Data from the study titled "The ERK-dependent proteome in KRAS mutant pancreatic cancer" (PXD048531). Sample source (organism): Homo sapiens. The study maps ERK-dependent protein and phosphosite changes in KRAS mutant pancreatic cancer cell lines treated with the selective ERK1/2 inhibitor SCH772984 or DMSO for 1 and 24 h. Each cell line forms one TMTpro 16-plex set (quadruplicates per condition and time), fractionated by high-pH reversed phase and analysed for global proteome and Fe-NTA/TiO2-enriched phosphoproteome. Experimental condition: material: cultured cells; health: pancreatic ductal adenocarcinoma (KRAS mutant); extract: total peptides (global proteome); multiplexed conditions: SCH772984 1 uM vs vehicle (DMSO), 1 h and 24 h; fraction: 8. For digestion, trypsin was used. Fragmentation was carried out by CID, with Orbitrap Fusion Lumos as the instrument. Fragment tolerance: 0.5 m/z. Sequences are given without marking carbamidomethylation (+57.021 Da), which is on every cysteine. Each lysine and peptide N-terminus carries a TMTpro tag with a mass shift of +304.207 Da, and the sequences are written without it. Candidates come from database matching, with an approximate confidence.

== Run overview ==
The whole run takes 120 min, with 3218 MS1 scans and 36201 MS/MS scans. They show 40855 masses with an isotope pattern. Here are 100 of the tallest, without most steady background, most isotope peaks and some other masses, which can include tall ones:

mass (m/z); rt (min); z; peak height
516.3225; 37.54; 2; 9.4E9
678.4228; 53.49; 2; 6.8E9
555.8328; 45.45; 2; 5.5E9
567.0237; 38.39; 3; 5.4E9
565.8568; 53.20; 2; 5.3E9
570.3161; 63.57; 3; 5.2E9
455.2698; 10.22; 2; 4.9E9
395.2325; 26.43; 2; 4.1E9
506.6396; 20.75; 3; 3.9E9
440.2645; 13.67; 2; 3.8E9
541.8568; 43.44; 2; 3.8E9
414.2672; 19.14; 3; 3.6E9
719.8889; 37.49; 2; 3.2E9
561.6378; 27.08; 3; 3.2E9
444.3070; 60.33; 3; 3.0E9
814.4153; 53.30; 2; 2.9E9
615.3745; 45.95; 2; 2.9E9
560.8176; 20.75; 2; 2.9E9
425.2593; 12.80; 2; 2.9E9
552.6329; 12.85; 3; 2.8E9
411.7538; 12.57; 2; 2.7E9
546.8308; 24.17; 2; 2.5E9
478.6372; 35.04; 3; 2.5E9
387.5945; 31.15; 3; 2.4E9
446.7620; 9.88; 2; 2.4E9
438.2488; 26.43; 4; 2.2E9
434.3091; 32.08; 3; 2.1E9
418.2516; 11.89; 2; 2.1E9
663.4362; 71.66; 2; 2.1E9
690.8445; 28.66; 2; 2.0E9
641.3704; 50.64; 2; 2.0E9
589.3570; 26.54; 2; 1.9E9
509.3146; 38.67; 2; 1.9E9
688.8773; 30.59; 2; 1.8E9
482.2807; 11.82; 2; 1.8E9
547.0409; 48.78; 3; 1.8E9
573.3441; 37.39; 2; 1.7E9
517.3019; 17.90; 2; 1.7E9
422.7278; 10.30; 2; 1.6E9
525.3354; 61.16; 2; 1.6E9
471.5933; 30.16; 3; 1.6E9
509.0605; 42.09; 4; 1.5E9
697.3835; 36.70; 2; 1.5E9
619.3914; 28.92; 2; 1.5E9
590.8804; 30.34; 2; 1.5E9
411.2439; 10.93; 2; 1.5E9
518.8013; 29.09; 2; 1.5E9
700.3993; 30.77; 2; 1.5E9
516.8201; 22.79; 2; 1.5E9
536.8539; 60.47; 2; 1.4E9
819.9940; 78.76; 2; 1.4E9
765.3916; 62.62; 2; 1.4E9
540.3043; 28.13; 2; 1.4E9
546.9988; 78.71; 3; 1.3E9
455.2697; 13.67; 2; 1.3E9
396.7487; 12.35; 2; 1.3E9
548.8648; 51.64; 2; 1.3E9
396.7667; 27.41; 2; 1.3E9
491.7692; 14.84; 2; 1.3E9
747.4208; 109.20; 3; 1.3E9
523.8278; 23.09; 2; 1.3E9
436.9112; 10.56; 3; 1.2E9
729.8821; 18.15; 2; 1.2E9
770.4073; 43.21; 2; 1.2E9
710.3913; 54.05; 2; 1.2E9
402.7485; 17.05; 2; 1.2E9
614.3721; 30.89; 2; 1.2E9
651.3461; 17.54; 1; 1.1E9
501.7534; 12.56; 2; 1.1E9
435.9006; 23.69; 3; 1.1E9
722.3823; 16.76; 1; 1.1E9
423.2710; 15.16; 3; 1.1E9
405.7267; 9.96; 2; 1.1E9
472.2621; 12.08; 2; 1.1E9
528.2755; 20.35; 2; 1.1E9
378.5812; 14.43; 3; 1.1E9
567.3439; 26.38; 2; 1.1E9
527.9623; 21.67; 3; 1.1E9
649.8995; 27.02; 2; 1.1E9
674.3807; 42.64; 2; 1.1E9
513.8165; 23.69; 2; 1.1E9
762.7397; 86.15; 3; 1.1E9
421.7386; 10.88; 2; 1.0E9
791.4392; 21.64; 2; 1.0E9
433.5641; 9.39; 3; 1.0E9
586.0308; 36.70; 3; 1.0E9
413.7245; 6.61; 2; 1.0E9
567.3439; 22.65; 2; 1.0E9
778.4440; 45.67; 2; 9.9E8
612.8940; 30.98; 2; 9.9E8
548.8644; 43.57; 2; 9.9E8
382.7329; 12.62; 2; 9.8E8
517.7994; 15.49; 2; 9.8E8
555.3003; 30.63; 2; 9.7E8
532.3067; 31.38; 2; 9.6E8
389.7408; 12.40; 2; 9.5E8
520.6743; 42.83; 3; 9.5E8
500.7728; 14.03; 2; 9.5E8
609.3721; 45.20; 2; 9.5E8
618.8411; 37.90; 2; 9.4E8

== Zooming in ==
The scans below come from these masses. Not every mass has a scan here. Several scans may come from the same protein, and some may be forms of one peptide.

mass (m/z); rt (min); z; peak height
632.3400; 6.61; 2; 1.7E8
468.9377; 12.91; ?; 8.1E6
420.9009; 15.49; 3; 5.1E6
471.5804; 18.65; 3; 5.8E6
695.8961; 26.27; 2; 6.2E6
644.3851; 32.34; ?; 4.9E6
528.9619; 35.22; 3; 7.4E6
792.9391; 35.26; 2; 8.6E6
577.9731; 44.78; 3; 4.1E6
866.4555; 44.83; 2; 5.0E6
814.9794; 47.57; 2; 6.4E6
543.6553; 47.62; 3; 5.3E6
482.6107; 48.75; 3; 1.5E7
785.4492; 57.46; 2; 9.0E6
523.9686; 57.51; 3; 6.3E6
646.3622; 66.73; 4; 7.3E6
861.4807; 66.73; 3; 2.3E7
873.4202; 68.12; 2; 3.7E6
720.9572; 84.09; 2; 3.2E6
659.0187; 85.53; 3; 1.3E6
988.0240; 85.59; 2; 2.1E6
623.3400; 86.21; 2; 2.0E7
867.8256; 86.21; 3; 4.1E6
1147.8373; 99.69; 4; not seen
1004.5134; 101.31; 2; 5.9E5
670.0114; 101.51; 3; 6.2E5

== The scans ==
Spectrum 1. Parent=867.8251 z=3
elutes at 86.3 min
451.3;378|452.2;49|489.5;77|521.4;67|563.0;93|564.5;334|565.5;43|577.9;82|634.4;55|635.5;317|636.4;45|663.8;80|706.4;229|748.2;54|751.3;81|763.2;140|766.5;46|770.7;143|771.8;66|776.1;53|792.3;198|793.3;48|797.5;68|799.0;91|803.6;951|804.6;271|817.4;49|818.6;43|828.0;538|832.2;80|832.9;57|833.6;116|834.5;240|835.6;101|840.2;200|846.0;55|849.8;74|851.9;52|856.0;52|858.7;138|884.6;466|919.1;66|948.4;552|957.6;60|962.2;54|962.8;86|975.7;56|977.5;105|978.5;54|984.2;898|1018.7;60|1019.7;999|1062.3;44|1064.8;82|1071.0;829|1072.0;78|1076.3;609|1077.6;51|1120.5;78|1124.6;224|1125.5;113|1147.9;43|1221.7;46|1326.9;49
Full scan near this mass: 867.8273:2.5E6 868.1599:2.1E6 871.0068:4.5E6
Matched peaks: 451.3 -> y1, 564.5 -> y2, 635.5 -> y3, 706.4 -> y4, 834.5 -> y5, 1018.7 -> y7, 766.5 -> b5, 521.4 -> b7++, 577.9 -> b8++, 663.8 -> b10++, 792.3 -> b12++, 828.0 -> b13++, 884.6 -> b14++, 948.4 -> b15++, 984.2 -> b16++, 1019.7 -> b17++, 1076.3 -> b18++, 452.2 -> y1 isotope, 565.5 -> y2 isotope, 636.4 -> y3 isotope, 835.6 -> y5 isotope
Sequences that fit:
  AVGPHQFLGDQEAIQAAIK	99%
From: Bisphosphoglycerate mutase (BPGM, P07738)

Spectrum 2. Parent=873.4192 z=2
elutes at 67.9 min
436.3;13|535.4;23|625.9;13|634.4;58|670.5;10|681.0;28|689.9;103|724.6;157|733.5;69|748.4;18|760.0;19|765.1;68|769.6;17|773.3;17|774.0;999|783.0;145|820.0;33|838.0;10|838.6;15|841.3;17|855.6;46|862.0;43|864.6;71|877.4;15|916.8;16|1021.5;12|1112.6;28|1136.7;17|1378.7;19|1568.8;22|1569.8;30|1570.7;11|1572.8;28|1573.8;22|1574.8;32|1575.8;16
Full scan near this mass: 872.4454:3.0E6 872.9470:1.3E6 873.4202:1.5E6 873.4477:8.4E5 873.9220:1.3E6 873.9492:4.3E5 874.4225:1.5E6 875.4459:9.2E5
Matched peaks: 1112.6 -> y11, 436.3 -> b1, 535.4 -> b2, 634.4 -> b3, 1136.7 -> b8, 1378.7 -> b11, 864.6 -> p-H2O++
Sequences that fit:
  MVVNEGSDGGQSVY	90%
From: Adenosine 5'-monophosphoramidase HINT1 (HINT1, P49773)

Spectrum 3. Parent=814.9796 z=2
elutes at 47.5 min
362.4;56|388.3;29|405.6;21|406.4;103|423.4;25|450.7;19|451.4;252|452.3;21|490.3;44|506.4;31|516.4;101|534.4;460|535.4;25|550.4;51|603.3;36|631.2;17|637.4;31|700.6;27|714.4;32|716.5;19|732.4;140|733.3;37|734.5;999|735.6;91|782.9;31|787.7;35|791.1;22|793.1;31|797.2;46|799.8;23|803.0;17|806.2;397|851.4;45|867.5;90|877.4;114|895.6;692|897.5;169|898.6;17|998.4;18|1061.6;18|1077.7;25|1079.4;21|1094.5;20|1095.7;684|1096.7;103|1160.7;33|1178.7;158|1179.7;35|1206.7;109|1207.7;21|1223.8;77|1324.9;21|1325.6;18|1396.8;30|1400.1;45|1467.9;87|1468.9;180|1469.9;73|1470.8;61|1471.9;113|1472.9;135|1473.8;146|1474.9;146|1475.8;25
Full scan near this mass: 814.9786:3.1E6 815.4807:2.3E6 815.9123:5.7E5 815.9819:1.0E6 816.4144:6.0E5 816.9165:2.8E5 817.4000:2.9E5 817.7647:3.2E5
Matched peaks: 451.4 -> y1, 550.4 -> y2, 637.4 -> y3, 734.5 -> y4, 897.5 -> y5, 1095.7 -> y7, 1223.8 -> y8, 406.4 -> b1, 534.4 -> b2, 732.4 -> b4, 895.6 -> b5, 1178.7 -> b8, 716.5 -> y4-H2O, 1077.7 -> y7-H2O, 1206.7 -> y8-NH3, 516.4 -> b2-H2O, 714.4 -> b4-H2O, 1061.6 -> b7-H2O, 1160.7 -> b8-H2O, 506.4 -> a2, 867.5 -> a5, 806.2 -> p-H2O++, 452.3 -> y1 isotope, 535.4 -> b2 isotope, 733.3 -> b4 isotope, 735.6 -> y4 isotope, 898.6 -> y5 isotope, 1096.7 -> y7 isotope, 1179.7 -> b8 isotope, 1207.7 -> y8-NH3 isotope
Sequences that fit:
  TQPTYPSVK	99%
From: NF-kappa-B-repressing factor (NKRF, O15226)

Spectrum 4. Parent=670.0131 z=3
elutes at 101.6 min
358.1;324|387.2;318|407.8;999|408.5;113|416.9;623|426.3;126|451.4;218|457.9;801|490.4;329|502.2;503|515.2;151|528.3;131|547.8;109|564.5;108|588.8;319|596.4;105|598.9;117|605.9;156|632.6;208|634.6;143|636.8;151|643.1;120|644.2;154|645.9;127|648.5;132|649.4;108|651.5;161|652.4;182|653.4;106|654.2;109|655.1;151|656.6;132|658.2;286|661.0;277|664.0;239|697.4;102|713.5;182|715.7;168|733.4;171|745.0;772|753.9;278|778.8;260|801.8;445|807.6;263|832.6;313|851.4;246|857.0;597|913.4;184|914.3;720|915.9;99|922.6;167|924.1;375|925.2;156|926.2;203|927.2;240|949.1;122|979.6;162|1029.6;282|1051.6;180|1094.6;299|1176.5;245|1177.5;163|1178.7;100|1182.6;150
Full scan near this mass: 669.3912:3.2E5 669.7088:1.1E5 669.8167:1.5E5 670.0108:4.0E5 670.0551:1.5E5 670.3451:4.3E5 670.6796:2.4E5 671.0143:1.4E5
Matched peaks: 387.2 -> y3, 502.2 -> y4, 914.3 -> y8, 457.9 -> y8++, 1176.5 -> y10, 588.8 -> y10++, 733.4 -> b4, 832.6 -> b5, 416.9 -> b5++, 979.6 -> b6, 1094.6 -> b7, 547.8 -> b7++, 596.4 -> b8++, 697.4 -> b10++, 753.9 -> b11++, 745.0 -> b11-H2O++, 515.2 -> y9++ or b2-H2O, 1177.5 -> y10 isotope
Sequences that fit:
  VEVTVFDPDSLDPDR	99%
From: Endoplasmic reticulum-Golgi intermediate compartment protein 3 (ERGIC3, Q9Y282)

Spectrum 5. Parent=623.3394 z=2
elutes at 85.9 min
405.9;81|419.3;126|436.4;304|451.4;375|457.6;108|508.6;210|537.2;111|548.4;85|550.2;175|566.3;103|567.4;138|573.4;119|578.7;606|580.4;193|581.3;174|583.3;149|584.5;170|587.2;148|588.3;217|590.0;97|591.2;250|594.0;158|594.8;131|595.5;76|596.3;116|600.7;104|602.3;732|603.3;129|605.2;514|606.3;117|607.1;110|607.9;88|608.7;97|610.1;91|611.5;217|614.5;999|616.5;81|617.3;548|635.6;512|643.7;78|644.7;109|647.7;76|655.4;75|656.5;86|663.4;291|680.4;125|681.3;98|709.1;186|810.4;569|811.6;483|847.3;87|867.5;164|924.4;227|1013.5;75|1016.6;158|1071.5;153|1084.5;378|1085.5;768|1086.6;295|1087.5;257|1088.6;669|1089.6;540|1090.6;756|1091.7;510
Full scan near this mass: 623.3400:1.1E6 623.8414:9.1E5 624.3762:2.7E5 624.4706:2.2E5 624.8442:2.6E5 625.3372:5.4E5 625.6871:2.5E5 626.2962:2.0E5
Matched peaks: 583.3 -> y5, 810.4 -> y7, 405.9 -> y7++, 550.2 -> b2, 663.4 -> b3, 867.5 -> b5, 924.4 -> b6, 1071.5 -> b7, 566.3 -> y5-NH3, 436.4 -> b1 or y4, 614.5 -> p-H2O++
Sequences that fit:
  MNIFGGFR	90%
From: Mitochondrial adenyl nucleotide antiporter SLC25A24 (SLC25A24, Q6NUK1)

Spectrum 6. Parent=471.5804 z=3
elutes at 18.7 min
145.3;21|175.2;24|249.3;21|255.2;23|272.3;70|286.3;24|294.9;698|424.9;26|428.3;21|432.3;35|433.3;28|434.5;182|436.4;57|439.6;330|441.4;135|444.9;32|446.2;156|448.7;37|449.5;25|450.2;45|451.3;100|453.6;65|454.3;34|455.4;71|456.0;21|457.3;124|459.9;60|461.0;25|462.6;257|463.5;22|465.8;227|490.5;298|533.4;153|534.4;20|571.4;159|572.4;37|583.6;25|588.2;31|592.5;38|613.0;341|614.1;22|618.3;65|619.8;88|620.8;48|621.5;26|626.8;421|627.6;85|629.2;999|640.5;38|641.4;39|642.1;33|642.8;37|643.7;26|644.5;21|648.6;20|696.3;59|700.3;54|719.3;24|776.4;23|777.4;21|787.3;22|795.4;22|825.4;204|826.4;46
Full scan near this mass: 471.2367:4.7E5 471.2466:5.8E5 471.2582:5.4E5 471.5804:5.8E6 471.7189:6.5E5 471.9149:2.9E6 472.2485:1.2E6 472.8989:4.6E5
Matched peaks: 175.2 -> y1, 272.3 -> y2, 428.3 -> y3, 588.2 -> y4, 294.9 -> y4++, 490.5 -> y7++, 434.5 -> b1, 533.4 -> b2, 696.3 -> b3, 825.4 -> b4, 571.4 -> b6++, 619.8 -> b7++, 465.8 -> p-H2O+++, 534.4 -> b2 isotope, 826.4 -> b4 isotope
Sequences that fit:
  EVYECRPR	99%
From: PMS1 protein homolog 1 (PMS1, P54277)

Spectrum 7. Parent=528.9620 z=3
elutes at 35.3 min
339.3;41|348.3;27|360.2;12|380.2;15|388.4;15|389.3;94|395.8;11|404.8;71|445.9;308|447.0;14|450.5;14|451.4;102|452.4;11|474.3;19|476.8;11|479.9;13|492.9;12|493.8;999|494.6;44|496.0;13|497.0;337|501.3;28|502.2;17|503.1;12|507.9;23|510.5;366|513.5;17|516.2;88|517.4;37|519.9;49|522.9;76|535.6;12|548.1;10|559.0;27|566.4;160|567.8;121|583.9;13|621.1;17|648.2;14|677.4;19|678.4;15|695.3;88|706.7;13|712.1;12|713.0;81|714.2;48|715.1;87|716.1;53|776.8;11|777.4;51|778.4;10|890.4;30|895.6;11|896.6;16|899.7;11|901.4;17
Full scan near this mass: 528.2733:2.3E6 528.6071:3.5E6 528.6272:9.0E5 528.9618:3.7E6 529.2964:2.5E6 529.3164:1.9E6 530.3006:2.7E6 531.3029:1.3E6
Matched peaks: 451.4 -> y1, 566.4 -> y2, 695.3 -> y3, 348.3 -> y3++, 404.8 -> y4++, 777.4 -> b4, 389.3 -> b4++, 890.4 -> b5, 445.9 -> b5++, 510.5 -> b6++, 567.8 -> b7++, 501.3 -> b6-H2O++, 559.0 -> b7-H2O++, 452.4 -> y1 isotope, 778.4 -> b4 isotope
Sequences that fit:
  TNQELEDK	99%
From: Tight junction-associated protein 1 (TJAP1, Q5JTD0)

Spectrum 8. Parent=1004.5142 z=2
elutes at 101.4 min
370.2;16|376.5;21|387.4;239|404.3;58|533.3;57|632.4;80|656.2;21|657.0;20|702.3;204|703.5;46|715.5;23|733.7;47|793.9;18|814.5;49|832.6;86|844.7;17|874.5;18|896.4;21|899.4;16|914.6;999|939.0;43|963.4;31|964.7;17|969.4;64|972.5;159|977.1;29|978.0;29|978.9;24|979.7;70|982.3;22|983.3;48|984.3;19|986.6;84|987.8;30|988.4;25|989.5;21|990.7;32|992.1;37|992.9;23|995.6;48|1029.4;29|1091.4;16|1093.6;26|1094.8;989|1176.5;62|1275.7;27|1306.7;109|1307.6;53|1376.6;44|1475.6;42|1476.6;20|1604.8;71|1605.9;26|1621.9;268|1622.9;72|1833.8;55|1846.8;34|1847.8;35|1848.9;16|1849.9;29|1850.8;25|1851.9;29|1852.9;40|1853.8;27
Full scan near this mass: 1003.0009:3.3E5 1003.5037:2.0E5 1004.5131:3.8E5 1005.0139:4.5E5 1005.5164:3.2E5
The same neutral mass as scan 4, at another charge and at about the same time. The peaks in common include scan 4's b5, b6, b7, y3, y8 and y10.
Matched peaks: 387.4 -> y3, 702.3 -> y6, 914.6 -> y8, 1029.4 -> y9, 1176.5 -> y10, 1275.7 -> y11, 1376.6 -> y12, 1475.6 -> y13, 1604.8 -> y14, 404.3 -> b1, 533.3 -> b2, 632.4 -> b3, 832.6 -> b5, 979.7 -> b6, 1094.8 -> b7, 1306.7 -> b9, 1621.9 -> b12, 1833.8 -> b14, 370.2 -> y3-NH3, 896.4 -> y8-H2O, 715.5 -> b4-H2O, 814.5 -> b5-H2O, 995.6 -> p-H2O++, 703.5 -> y6 isotope, 1307.6 -> b9 isotope, 1476.6 -> y13 isotope, 1605.9 -> y14 isotope, 1622.9 -> b12 isotope
Sequences that fit:
  VEVTVFDPDSLDPDR	99%
From: Endoplasmic reticulum-Golgi intermediate compartment protein 3 (ERGIC3, Q9Y282)

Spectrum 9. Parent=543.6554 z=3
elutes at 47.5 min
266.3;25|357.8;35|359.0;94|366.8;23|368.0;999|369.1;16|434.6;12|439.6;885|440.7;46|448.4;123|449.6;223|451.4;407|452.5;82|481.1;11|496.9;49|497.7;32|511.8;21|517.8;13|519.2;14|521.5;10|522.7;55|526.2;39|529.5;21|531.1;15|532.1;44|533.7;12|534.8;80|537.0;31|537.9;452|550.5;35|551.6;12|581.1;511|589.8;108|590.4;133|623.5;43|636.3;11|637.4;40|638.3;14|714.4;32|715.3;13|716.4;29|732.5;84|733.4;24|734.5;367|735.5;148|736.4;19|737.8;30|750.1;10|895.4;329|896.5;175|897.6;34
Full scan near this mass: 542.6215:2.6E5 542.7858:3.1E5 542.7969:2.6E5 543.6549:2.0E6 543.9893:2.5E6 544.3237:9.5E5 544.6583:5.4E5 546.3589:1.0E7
Same neutral mass as scan 3, at another charge and at about the same time. Shared peaks include that scan's b4, b5, y1, y2, y3 and y4.
Matched peaks: 451.4 -> y1, 550.5 -> y2, 637.4 -> y3, 734.5 -> y4, 368.0 -> y4++, 449.6 -> y5++, 732.5 -> b4, 366.8 -> b4++, 895.4 -> b5, 448.4 -> b5++, 496.9 -> b6++, 589.8 -> b8++, 359.0 -> y4-H2O++, 714.4 -> b4-H2O, 357.8 -> b4-H2O++, 439.6 -> b5-H2O++, 581.1 -> b8-H2O++, 537.9 -> p-H2O+++, 452.5 -> y1 isotope, 551.6 -> y2 isotope, 638.3 -> y3 isotope, 715.3 -> b4-H2O isotope, 733.4 -> b4 isotope, 735.5 -> y4 isotope, 896.5 -> b5 isotope
Sequences that fit:
  TQPTYPSVK	99%
From: NF-kappa-B-repressing factor (NKRF, O15226)

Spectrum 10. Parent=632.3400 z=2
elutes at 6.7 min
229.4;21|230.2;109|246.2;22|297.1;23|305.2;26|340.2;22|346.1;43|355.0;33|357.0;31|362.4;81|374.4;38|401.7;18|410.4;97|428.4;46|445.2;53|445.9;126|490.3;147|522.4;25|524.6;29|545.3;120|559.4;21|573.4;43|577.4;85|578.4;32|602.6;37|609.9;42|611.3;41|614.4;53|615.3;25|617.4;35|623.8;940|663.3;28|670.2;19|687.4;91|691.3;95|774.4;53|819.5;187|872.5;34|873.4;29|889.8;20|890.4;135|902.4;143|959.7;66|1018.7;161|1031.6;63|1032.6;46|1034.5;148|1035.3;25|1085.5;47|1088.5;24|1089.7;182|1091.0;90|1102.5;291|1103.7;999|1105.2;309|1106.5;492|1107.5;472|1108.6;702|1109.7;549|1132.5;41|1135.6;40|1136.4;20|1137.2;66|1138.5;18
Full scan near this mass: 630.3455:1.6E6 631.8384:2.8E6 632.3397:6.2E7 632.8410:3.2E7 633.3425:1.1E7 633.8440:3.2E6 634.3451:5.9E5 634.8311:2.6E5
Matched peaks: 246.2 -> y2, 374.4 -> y3, 445.2 -> y4, 573.4 -> y5, 687.4 -> y6, 774.4 -> y7, 902.4 -> y8, 362.4 -> b1, 490.3 -> b2, 577.4 -> b3, 691.3 -> b4, 819.5 -> b5, 890.4 -> b6, 1018.7 -> b7, 1089.7 -> b8, 428.4 -> y4-NH3, 559.4 -> b3-H2O, 872.5 -> b6-H2O, 623.8 -> p-H2O++, 578.4 -> b3 isotope
Sequences that fit:
  GQSNQAQAR	99%
From: Insulin-like growth factor 2 mRNA-binding protein 1 (IGF2BP1, Q9NZI8)

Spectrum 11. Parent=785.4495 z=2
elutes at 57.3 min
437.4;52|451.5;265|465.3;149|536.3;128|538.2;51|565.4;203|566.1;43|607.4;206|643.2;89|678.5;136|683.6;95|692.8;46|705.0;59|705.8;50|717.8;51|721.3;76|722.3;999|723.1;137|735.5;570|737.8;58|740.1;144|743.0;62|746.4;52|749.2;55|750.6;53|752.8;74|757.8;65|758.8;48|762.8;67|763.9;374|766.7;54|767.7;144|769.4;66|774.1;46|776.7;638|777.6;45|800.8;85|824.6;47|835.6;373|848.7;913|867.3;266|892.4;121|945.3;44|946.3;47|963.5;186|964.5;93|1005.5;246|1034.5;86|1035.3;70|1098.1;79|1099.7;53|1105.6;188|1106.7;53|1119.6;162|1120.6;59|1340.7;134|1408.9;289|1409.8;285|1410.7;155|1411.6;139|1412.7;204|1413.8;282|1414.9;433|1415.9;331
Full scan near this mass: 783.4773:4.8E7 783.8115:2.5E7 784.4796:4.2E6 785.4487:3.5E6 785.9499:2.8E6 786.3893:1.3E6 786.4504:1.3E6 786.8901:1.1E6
Matched peaks: 451.5 -> y1, 565.4 -> y2, 678.5 -> y3, 735.5 -> y4, 848.7 -> y5, 963.5 -> y6, 1034.5 -> y7, 1105.6 -> y8, 465.3 -> b1, 536.3 -> b2, 607.4 -> b3, 722.3 -> b4, 835.6 -> b5, 892.4 -> b6, 1005.5 -> b7, 1119.6 -> b8, 437.4 -> a1, 776.7 -> p-H2O++, 964.5 -> y6 isotope, 1035.3 -> y7 isotope, 1106.7 -> y8 isotope, 1120.6 -> b8 isotope
Sequences that fit:
  CAADLGLNK	99%
From: Adenosine 5'-monophosphoramidase HINT1 (HINT1, P49773)

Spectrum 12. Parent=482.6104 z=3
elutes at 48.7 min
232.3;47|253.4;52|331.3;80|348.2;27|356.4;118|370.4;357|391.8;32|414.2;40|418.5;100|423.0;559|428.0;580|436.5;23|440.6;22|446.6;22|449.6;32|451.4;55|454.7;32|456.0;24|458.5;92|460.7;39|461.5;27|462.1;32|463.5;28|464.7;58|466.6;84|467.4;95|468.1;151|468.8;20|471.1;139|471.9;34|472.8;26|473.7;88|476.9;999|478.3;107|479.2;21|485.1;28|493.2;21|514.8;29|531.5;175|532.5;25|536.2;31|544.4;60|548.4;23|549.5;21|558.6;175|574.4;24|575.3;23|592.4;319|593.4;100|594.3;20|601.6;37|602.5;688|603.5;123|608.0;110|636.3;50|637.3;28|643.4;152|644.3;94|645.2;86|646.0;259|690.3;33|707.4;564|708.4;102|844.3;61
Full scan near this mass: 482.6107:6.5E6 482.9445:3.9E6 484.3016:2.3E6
Matched peaks: 331.3 -> y3, 478.3 -> y4, 592.4 -> y5, 707.4 -> y6, 423.0 -> y7++, 458.5 -> y8++, 514.8 -> y9++, 531.5 -> b2, 602.5 -> b3, 370.4 -> b4++, 428.0 -> b5++, 558.6 -> b7++, 608.0 -> b8++, 476.9 -> p-H2O+++, 479.2 -> y4 isotope, 532.5 -> b2 isotope, 593.4 -> y5 isotope, 603.5 -> b3 isotope, 708.4 -> y6 isotope
Sequences that fit:
  ILAHN[Deamidated]NFVGR	98%
From: Insulin-like growth factor 2 mRNA-binding protein 1 (IGF2BP1, Q9NZI8) (or a close relative)

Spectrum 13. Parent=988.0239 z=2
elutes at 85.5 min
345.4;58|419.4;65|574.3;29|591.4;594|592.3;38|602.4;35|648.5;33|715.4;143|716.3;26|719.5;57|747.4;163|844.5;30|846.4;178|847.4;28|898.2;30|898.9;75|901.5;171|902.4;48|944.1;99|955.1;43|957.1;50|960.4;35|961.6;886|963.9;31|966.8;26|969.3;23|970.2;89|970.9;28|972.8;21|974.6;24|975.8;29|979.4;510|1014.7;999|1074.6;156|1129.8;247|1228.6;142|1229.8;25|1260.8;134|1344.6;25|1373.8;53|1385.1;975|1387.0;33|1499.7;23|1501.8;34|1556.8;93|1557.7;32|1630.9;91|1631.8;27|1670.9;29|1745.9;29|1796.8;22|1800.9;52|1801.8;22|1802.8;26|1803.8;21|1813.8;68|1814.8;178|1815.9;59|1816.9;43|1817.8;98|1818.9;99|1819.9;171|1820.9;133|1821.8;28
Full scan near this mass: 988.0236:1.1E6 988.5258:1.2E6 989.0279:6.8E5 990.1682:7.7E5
Matched peaks: 345.4 -> y3, 602.4 -> y5, 715.4 -> y6, 844.5 -> y7, 901.5 -> y8, 1014.7 -> y9, 1129.8 -> y10, 1228.6 -> y11, 1385.1 -> y13, 1499.7 -> y14, 1556.8 -> y15, 419.4 -> b1, 591.4 -> b3, 648.5 -> b4, 747.4 -> b5, 846.4 -> b6, 961.6 -> b7, 1074.6 -> b8, 1260.8 -> b10, 1373.8 -> b11, 1501.8 -> b12, 1630.9 -> b13, 1800.9 -> b15, 574.3 -> b3-NH3, 1670.9 -> b14-NH3, 719.5 -> a5, 979.4 -> p-H2O++, 592.3 -> b3 isotope, 716.3 -> y6 isotope, 847.4 -> b6 isotope, 902.4 -> y8 isotope, 1229.8 -> y11 isotope, 1557.7 -> y15 isotope, 1631.8 -> b13 isotope, 1801.8 -> b15 isotope
Sequences that fit:
  NGDGVVDIGELQEGLR	99%
From: Mitochondrial adenyl nucleotide antiporter SLC25A24 (SLC25A24, Q6NUK1)

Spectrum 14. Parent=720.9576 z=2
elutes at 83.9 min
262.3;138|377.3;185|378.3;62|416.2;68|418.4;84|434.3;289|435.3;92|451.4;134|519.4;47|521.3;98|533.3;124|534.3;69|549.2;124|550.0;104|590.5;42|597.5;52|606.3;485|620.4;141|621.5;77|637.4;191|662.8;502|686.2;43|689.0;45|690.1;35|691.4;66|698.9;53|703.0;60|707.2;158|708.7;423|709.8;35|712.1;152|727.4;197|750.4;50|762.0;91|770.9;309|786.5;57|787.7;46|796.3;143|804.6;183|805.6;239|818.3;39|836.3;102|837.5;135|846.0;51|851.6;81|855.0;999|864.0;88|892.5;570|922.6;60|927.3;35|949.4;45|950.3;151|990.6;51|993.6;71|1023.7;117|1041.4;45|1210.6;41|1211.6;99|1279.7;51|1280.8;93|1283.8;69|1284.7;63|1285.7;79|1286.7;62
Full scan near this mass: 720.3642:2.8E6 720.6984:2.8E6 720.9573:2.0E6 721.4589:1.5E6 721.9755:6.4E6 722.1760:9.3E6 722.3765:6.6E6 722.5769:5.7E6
Matched peaks: 451.4 -> y1, 637.4 -> y2, 750.4 -> y3, 851.6 -> y4, 922.6 -> y5, 1023.7 -> y6, 418.4 -> b1, 519.4 -> b2, 590.5 -> b3, 691.4 -> b4, 804.6 -> b5, 990.6 -> b6, 434.3 -> y1-NH3, 620.4 -> y2-NH3, 786.5 -> b5-H2O, 712.1 -> p-H2O++, 435.3 -> y1-NH3 isotope
Sequences that fit:
  LTATIWK	99%
From: NF-kappa-B-repressing factor (NKRF, O15226)

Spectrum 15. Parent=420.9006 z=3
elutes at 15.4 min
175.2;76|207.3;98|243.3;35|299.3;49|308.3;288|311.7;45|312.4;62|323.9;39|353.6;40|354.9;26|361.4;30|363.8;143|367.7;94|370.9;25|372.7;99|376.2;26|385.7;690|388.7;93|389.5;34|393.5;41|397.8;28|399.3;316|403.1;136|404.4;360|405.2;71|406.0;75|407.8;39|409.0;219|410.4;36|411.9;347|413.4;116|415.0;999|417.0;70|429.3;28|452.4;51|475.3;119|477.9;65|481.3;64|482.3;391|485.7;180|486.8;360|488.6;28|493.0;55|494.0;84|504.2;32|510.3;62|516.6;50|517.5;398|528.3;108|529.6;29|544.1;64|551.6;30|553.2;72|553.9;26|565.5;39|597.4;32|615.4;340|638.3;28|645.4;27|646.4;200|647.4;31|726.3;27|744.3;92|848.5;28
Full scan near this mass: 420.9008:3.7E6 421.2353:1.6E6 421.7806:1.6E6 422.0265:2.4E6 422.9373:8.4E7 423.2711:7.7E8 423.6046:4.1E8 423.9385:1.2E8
Matched peaks: 175.2 -> y1, 312.4 -> y2, 413.4 -> y3, 207.3 -> y3++, 528.3 -> y4, 615.4 -> y5, 308.3 -> y5++, 744.3 -> y6, 372.7 -> y6++, 429.3 -> y7++, 404.4 -> b1, 517.5 -> b2, 646.4 -> b3, 367.7 -> b4++, 475.3 -> b6++, 544.1 -> b7++, 597.4 -> y5-H2O, 363.8 -> y6-H2O++, 415.0 -> p-H2O+++, 647.4 -> b3 isotope
Sequences that fit:
  VIESDTHR	99%
From: Neugrin (NGRN, Q9NPE2)

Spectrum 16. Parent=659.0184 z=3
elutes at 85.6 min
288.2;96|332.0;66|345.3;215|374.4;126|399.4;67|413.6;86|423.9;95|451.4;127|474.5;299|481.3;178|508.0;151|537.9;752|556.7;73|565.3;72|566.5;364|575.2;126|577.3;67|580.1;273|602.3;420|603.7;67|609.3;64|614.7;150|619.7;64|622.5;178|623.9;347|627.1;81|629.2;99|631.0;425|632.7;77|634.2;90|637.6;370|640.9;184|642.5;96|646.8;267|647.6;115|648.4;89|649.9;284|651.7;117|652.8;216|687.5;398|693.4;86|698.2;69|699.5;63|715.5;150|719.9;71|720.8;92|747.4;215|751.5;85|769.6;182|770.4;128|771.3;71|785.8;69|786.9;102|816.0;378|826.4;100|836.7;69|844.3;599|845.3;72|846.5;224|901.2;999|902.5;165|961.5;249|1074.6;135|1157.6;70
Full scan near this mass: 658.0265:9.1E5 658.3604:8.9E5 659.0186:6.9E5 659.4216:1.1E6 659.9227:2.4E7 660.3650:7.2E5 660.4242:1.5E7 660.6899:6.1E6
The same neutral mass as scan 13, at another charge and at about the same time. Recurring here: scan 13's b5, b6, b7, b8, y3, y5, y6 and y7.
Matched peaks: 288.2 -> y2, 345.3 -> y3, 474.5 -> y4, 602.3 -> y5, 715.5 -> y6, 844.3 -> y7, 451.4 -> y8++, 508.0 -> y9++, 565.3 -> y10++, 614.7 -> y11++, 693.4 -> y13++, 747.4 -> b5, 846.5 -> b6, 961.5 -> b7, 1074.6 -> b8, 537.9 -> b8++, 566.5 -> b9++, 631.0 -> b10++, 687.5 -> b11++, 751.5 -> b12++, 816.0 -> b13++, 901.2 -> b15++, 826.4 -> y7-H2O, 845.3 -> y7 isotope
Sequences that fit:
  NGDGVVDIGELQEGLR	99%
From: Mitochondrial adenyl nucleotide antiporter SLC25A24 (SLC25A24, Q6NUK1)

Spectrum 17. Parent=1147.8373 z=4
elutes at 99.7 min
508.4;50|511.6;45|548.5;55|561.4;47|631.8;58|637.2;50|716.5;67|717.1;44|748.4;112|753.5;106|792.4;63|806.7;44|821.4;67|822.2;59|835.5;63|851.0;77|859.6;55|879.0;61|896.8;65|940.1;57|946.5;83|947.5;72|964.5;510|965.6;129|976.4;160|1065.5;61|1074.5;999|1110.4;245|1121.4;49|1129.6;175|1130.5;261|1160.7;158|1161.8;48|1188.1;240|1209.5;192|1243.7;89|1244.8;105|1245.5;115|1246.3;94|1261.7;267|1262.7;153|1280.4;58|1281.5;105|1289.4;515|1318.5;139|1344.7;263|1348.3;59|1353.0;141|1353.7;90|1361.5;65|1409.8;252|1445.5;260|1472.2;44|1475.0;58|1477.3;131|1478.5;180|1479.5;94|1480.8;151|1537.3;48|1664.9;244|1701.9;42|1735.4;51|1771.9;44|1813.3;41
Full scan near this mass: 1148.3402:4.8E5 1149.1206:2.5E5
Matched peaks: 508.4 -> y2, 637.2 -> y3, 1121.4 -> y7, 561.4 -> y7++, 1478.5 -> y10, 821.4 -> y11++, 879.0 -> y12++, 976.4 -> y14++, 1074.5 -> y16++, 1188.1 -> y18++, 1245.5 -> y19++, 859.6 -> y20+++, 1353.0 -> y21++, 940.1 -> y22+++, 548.5 -> b2, 748.4 -> b4, 835.5 -> b5, 964.5 -> b6, 1160.7 -> b8, 1261.7 -> b9, 1771.9 -> b15, 1348.3 -> b24++, 946.5 -> b6-H2O, 1243.7 -> b9-H2O, 965.6 -> b6 isotope, 1161.8 -> b8 isotope, 1262.7 -> b9 isotope, 1479.5 -> y10 isotope
Sequences that fit:
  QDTVSEPVTPASLAALQSDVQPVGHDYVEEVRNDEGK	99%
From: Zinc finger RNA-binding protein (ZFR, Q96KR1)

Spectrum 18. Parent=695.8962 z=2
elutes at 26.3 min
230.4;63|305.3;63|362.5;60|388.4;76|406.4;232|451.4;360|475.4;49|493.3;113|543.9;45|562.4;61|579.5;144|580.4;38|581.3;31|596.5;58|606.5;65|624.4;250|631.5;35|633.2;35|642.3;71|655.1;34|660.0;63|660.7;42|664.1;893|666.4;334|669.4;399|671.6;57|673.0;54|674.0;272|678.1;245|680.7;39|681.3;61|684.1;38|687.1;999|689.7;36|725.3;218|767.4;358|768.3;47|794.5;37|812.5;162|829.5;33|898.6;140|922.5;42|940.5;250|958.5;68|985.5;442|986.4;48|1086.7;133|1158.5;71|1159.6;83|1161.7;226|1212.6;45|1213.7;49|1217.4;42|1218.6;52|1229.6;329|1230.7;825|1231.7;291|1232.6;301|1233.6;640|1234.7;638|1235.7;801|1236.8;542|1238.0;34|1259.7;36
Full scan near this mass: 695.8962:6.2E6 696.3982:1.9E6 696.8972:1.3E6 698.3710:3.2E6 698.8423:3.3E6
Matched peaks: 451.4 -> y1, 579.5 -> y2, 666.4 -> y3, 767.4 -> y4, 898.6 -> y5, 985.5 -> y6, 406.4 -> b1, 493.3 -> b2, 624.4 -> b3, 725.3 -> b4, 812.5 -> b5, 940.5 -> b6, 562.4 -> y2-NH3, 475.4 -> b2-H2O, 606.5 -> b3-H2O, 794.5 -> b5-H2O, 922.5 -> b6-H2O, 596.5 -> a3, 687.1 -> p-H2O++, 580.4 -> y2 isotope, 768.3 -> y4 isotope, 986.4 -> y6 isotope
Sequences that fit:
  TSMTSQK	99%
From: Transforming acidic coiled-coil-containing protein 1 (TACC1, O75410)

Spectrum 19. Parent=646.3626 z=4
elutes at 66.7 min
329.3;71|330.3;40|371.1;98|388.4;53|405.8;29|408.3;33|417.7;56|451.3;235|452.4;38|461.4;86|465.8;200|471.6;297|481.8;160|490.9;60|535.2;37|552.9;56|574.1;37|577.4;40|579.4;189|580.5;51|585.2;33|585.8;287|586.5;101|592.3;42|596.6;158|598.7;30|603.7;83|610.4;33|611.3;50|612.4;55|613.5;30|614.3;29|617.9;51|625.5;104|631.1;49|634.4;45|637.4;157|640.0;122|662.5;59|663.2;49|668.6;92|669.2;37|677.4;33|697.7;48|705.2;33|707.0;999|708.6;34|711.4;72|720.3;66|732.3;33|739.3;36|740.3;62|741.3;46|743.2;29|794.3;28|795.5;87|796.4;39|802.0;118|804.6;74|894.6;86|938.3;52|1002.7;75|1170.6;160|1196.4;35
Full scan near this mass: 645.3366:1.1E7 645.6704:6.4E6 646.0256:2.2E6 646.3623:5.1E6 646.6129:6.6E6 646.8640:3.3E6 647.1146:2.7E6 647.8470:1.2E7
Matched peaks: 451.3 -> y1, 579.4 -> y2, 795.5 -> y4, 1170.6 -> y7, 585.8 -> y7++, 802.0 -> y8++, 707.0 -> b7++, 894.6 -> b10++, 1002.7 -> b12++, 452.4 -> y1 isotope, 580.5 -> y2 isotope, 796.4 -> y4 isotope
Sequences that fit:
  QGLETFKPDYSEQK	99%
From: FMR1-interacting protein NUFIP2 (NUFIP2, Q7Z417)

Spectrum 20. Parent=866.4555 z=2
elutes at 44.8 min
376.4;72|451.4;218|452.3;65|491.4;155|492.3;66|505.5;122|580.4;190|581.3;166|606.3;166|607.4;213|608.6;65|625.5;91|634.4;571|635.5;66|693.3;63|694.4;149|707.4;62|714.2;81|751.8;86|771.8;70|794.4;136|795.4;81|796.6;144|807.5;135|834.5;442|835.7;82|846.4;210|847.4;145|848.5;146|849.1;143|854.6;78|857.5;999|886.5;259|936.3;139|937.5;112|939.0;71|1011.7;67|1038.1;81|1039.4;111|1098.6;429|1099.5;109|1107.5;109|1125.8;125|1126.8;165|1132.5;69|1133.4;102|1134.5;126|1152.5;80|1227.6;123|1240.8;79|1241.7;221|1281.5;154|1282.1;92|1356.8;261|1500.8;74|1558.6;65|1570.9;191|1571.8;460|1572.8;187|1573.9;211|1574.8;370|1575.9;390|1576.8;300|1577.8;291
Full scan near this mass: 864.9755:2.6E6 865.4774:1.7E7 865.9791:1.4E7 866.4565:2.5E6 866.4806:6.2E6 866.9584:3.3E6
Matched peaks: 451.4 -> y1, 625.5 -> y3, 886.5 -> y5, 1098.6 -> y7, 1227.6 -> y8, 1356.8 -> y9, 376.4 -> b1, 634.4 -> b3, 846.4 -> b5, 1107.5 -> b7, 1281.5 -> b9, 607.4 -> y3-H2O, 606.3 -> a3, 857.5 -> p-H2O++, 452.3 -> y1 isotope, 608.6 -> y3-H2O isotope, 635.5 -> b3 isotope, 847.4 -> b5 isotope, 1099.5 -> y7 isotope
Sequences that fit:
  AEEPDNFSSK	99%
From: Neugrin (NGRN, Q9NPE2)

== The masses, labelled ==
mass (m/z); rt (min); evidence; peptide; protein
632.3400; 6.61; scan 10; GQSNQAQAR; IGF2BP1
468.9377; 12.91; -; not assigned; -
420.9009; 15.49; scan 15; VIESDTHR; NGRN
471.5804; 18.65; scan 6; EVYECRPR; PMS1
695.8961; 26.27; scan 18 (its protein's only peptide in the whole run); TSMTSQK; TACC1 (rests on one peptide)
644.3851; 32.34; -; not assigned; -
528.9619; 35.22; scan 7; TNQELEDK; TJAP1
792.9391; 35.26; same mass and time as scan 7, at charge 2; TNQELEDK; TJAP1
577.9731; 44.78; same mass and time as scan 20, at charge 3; AEEPDNFSSK; NGRN
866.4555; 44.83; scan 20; AEEPDNFSSK; NGRN
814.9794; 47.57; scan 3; TQPTYPSVK; NKRF
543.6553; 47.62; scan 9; TQPTYPSVK; NKRF
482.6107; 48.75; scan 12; ILAHN[Deamidated]NFVGR; IGF2BP1 (or a close relative)
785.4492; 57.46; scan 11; CAADLGLNK; HINT1
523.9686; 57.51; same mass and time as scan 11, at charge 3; CAADLGLNK; HINT1
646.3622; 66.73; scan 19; QGLETFKPDYSEQK; NUFIP2
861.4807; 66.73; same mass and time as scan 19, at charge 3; QGLETFKPDYSEQK; NUFIP2
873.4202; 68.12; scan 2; MVVNEGSDGGQSVY; HINT1
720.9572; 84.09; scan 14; LTATIWK; NKRF
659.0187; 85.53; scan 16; NGDGVVDIGELQEGLR; SLC25A24
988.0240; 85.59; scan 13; NGDGVVDIGELQEGLR; SLC25A24
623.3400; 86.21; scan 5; MNIFGGFR; SLC25A24
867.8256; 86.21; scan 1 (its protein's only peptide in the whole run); AVGPHQFLGDQEAIQAAIK; BPGM (rests on one peptide)
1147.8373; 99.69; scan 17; QDTVSEPVTPASLAALQSDVQPVGHDYVEEVRNDEGK; ZFR
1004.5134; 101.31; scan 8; VEVTVFDPDSLDPDR; ERGIC3
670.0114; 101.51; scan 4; VEVTVFDPDSLDPDR; ERGIC3

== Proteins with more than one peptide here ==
- Scans 2 and 11: 2 peptides of Adenosine 5'-monophosphoramidase HINT1 (HINT1, P49773). These scans cover residues 84-92 and 96-109 of its 126 residues.
- Scans 3, 9 and 14: 2 peptides of NF-kappa-B-repressing factor (NKRF, O15226). These scans cover residues 177-183 and 412-420 of its 690 residues.
- Scans 5, 13 and 16: 2 peptides of Mitochondrial adenyl nucleotide antiporter SLC25A24 (SLC25A24, Q6NUK1). These scans cover residues 34-49 and 232-239 of its 477 residues.
- Scans 10 and 12: 2 peptides of Insulin-like growth factor 2 mRNA-binding protein 1 (IGF2BP1, Q9NZI8). These scans cover residues 281-290 and 567-575 of its 577 residues. 1 of the peptides could also come from a close relative.
- Scans 15 and 20: 2 peptides of Neugrin (NGRN, Q9NPE2). These scans cover residues 193-200 and 263-272 of its 291 residues.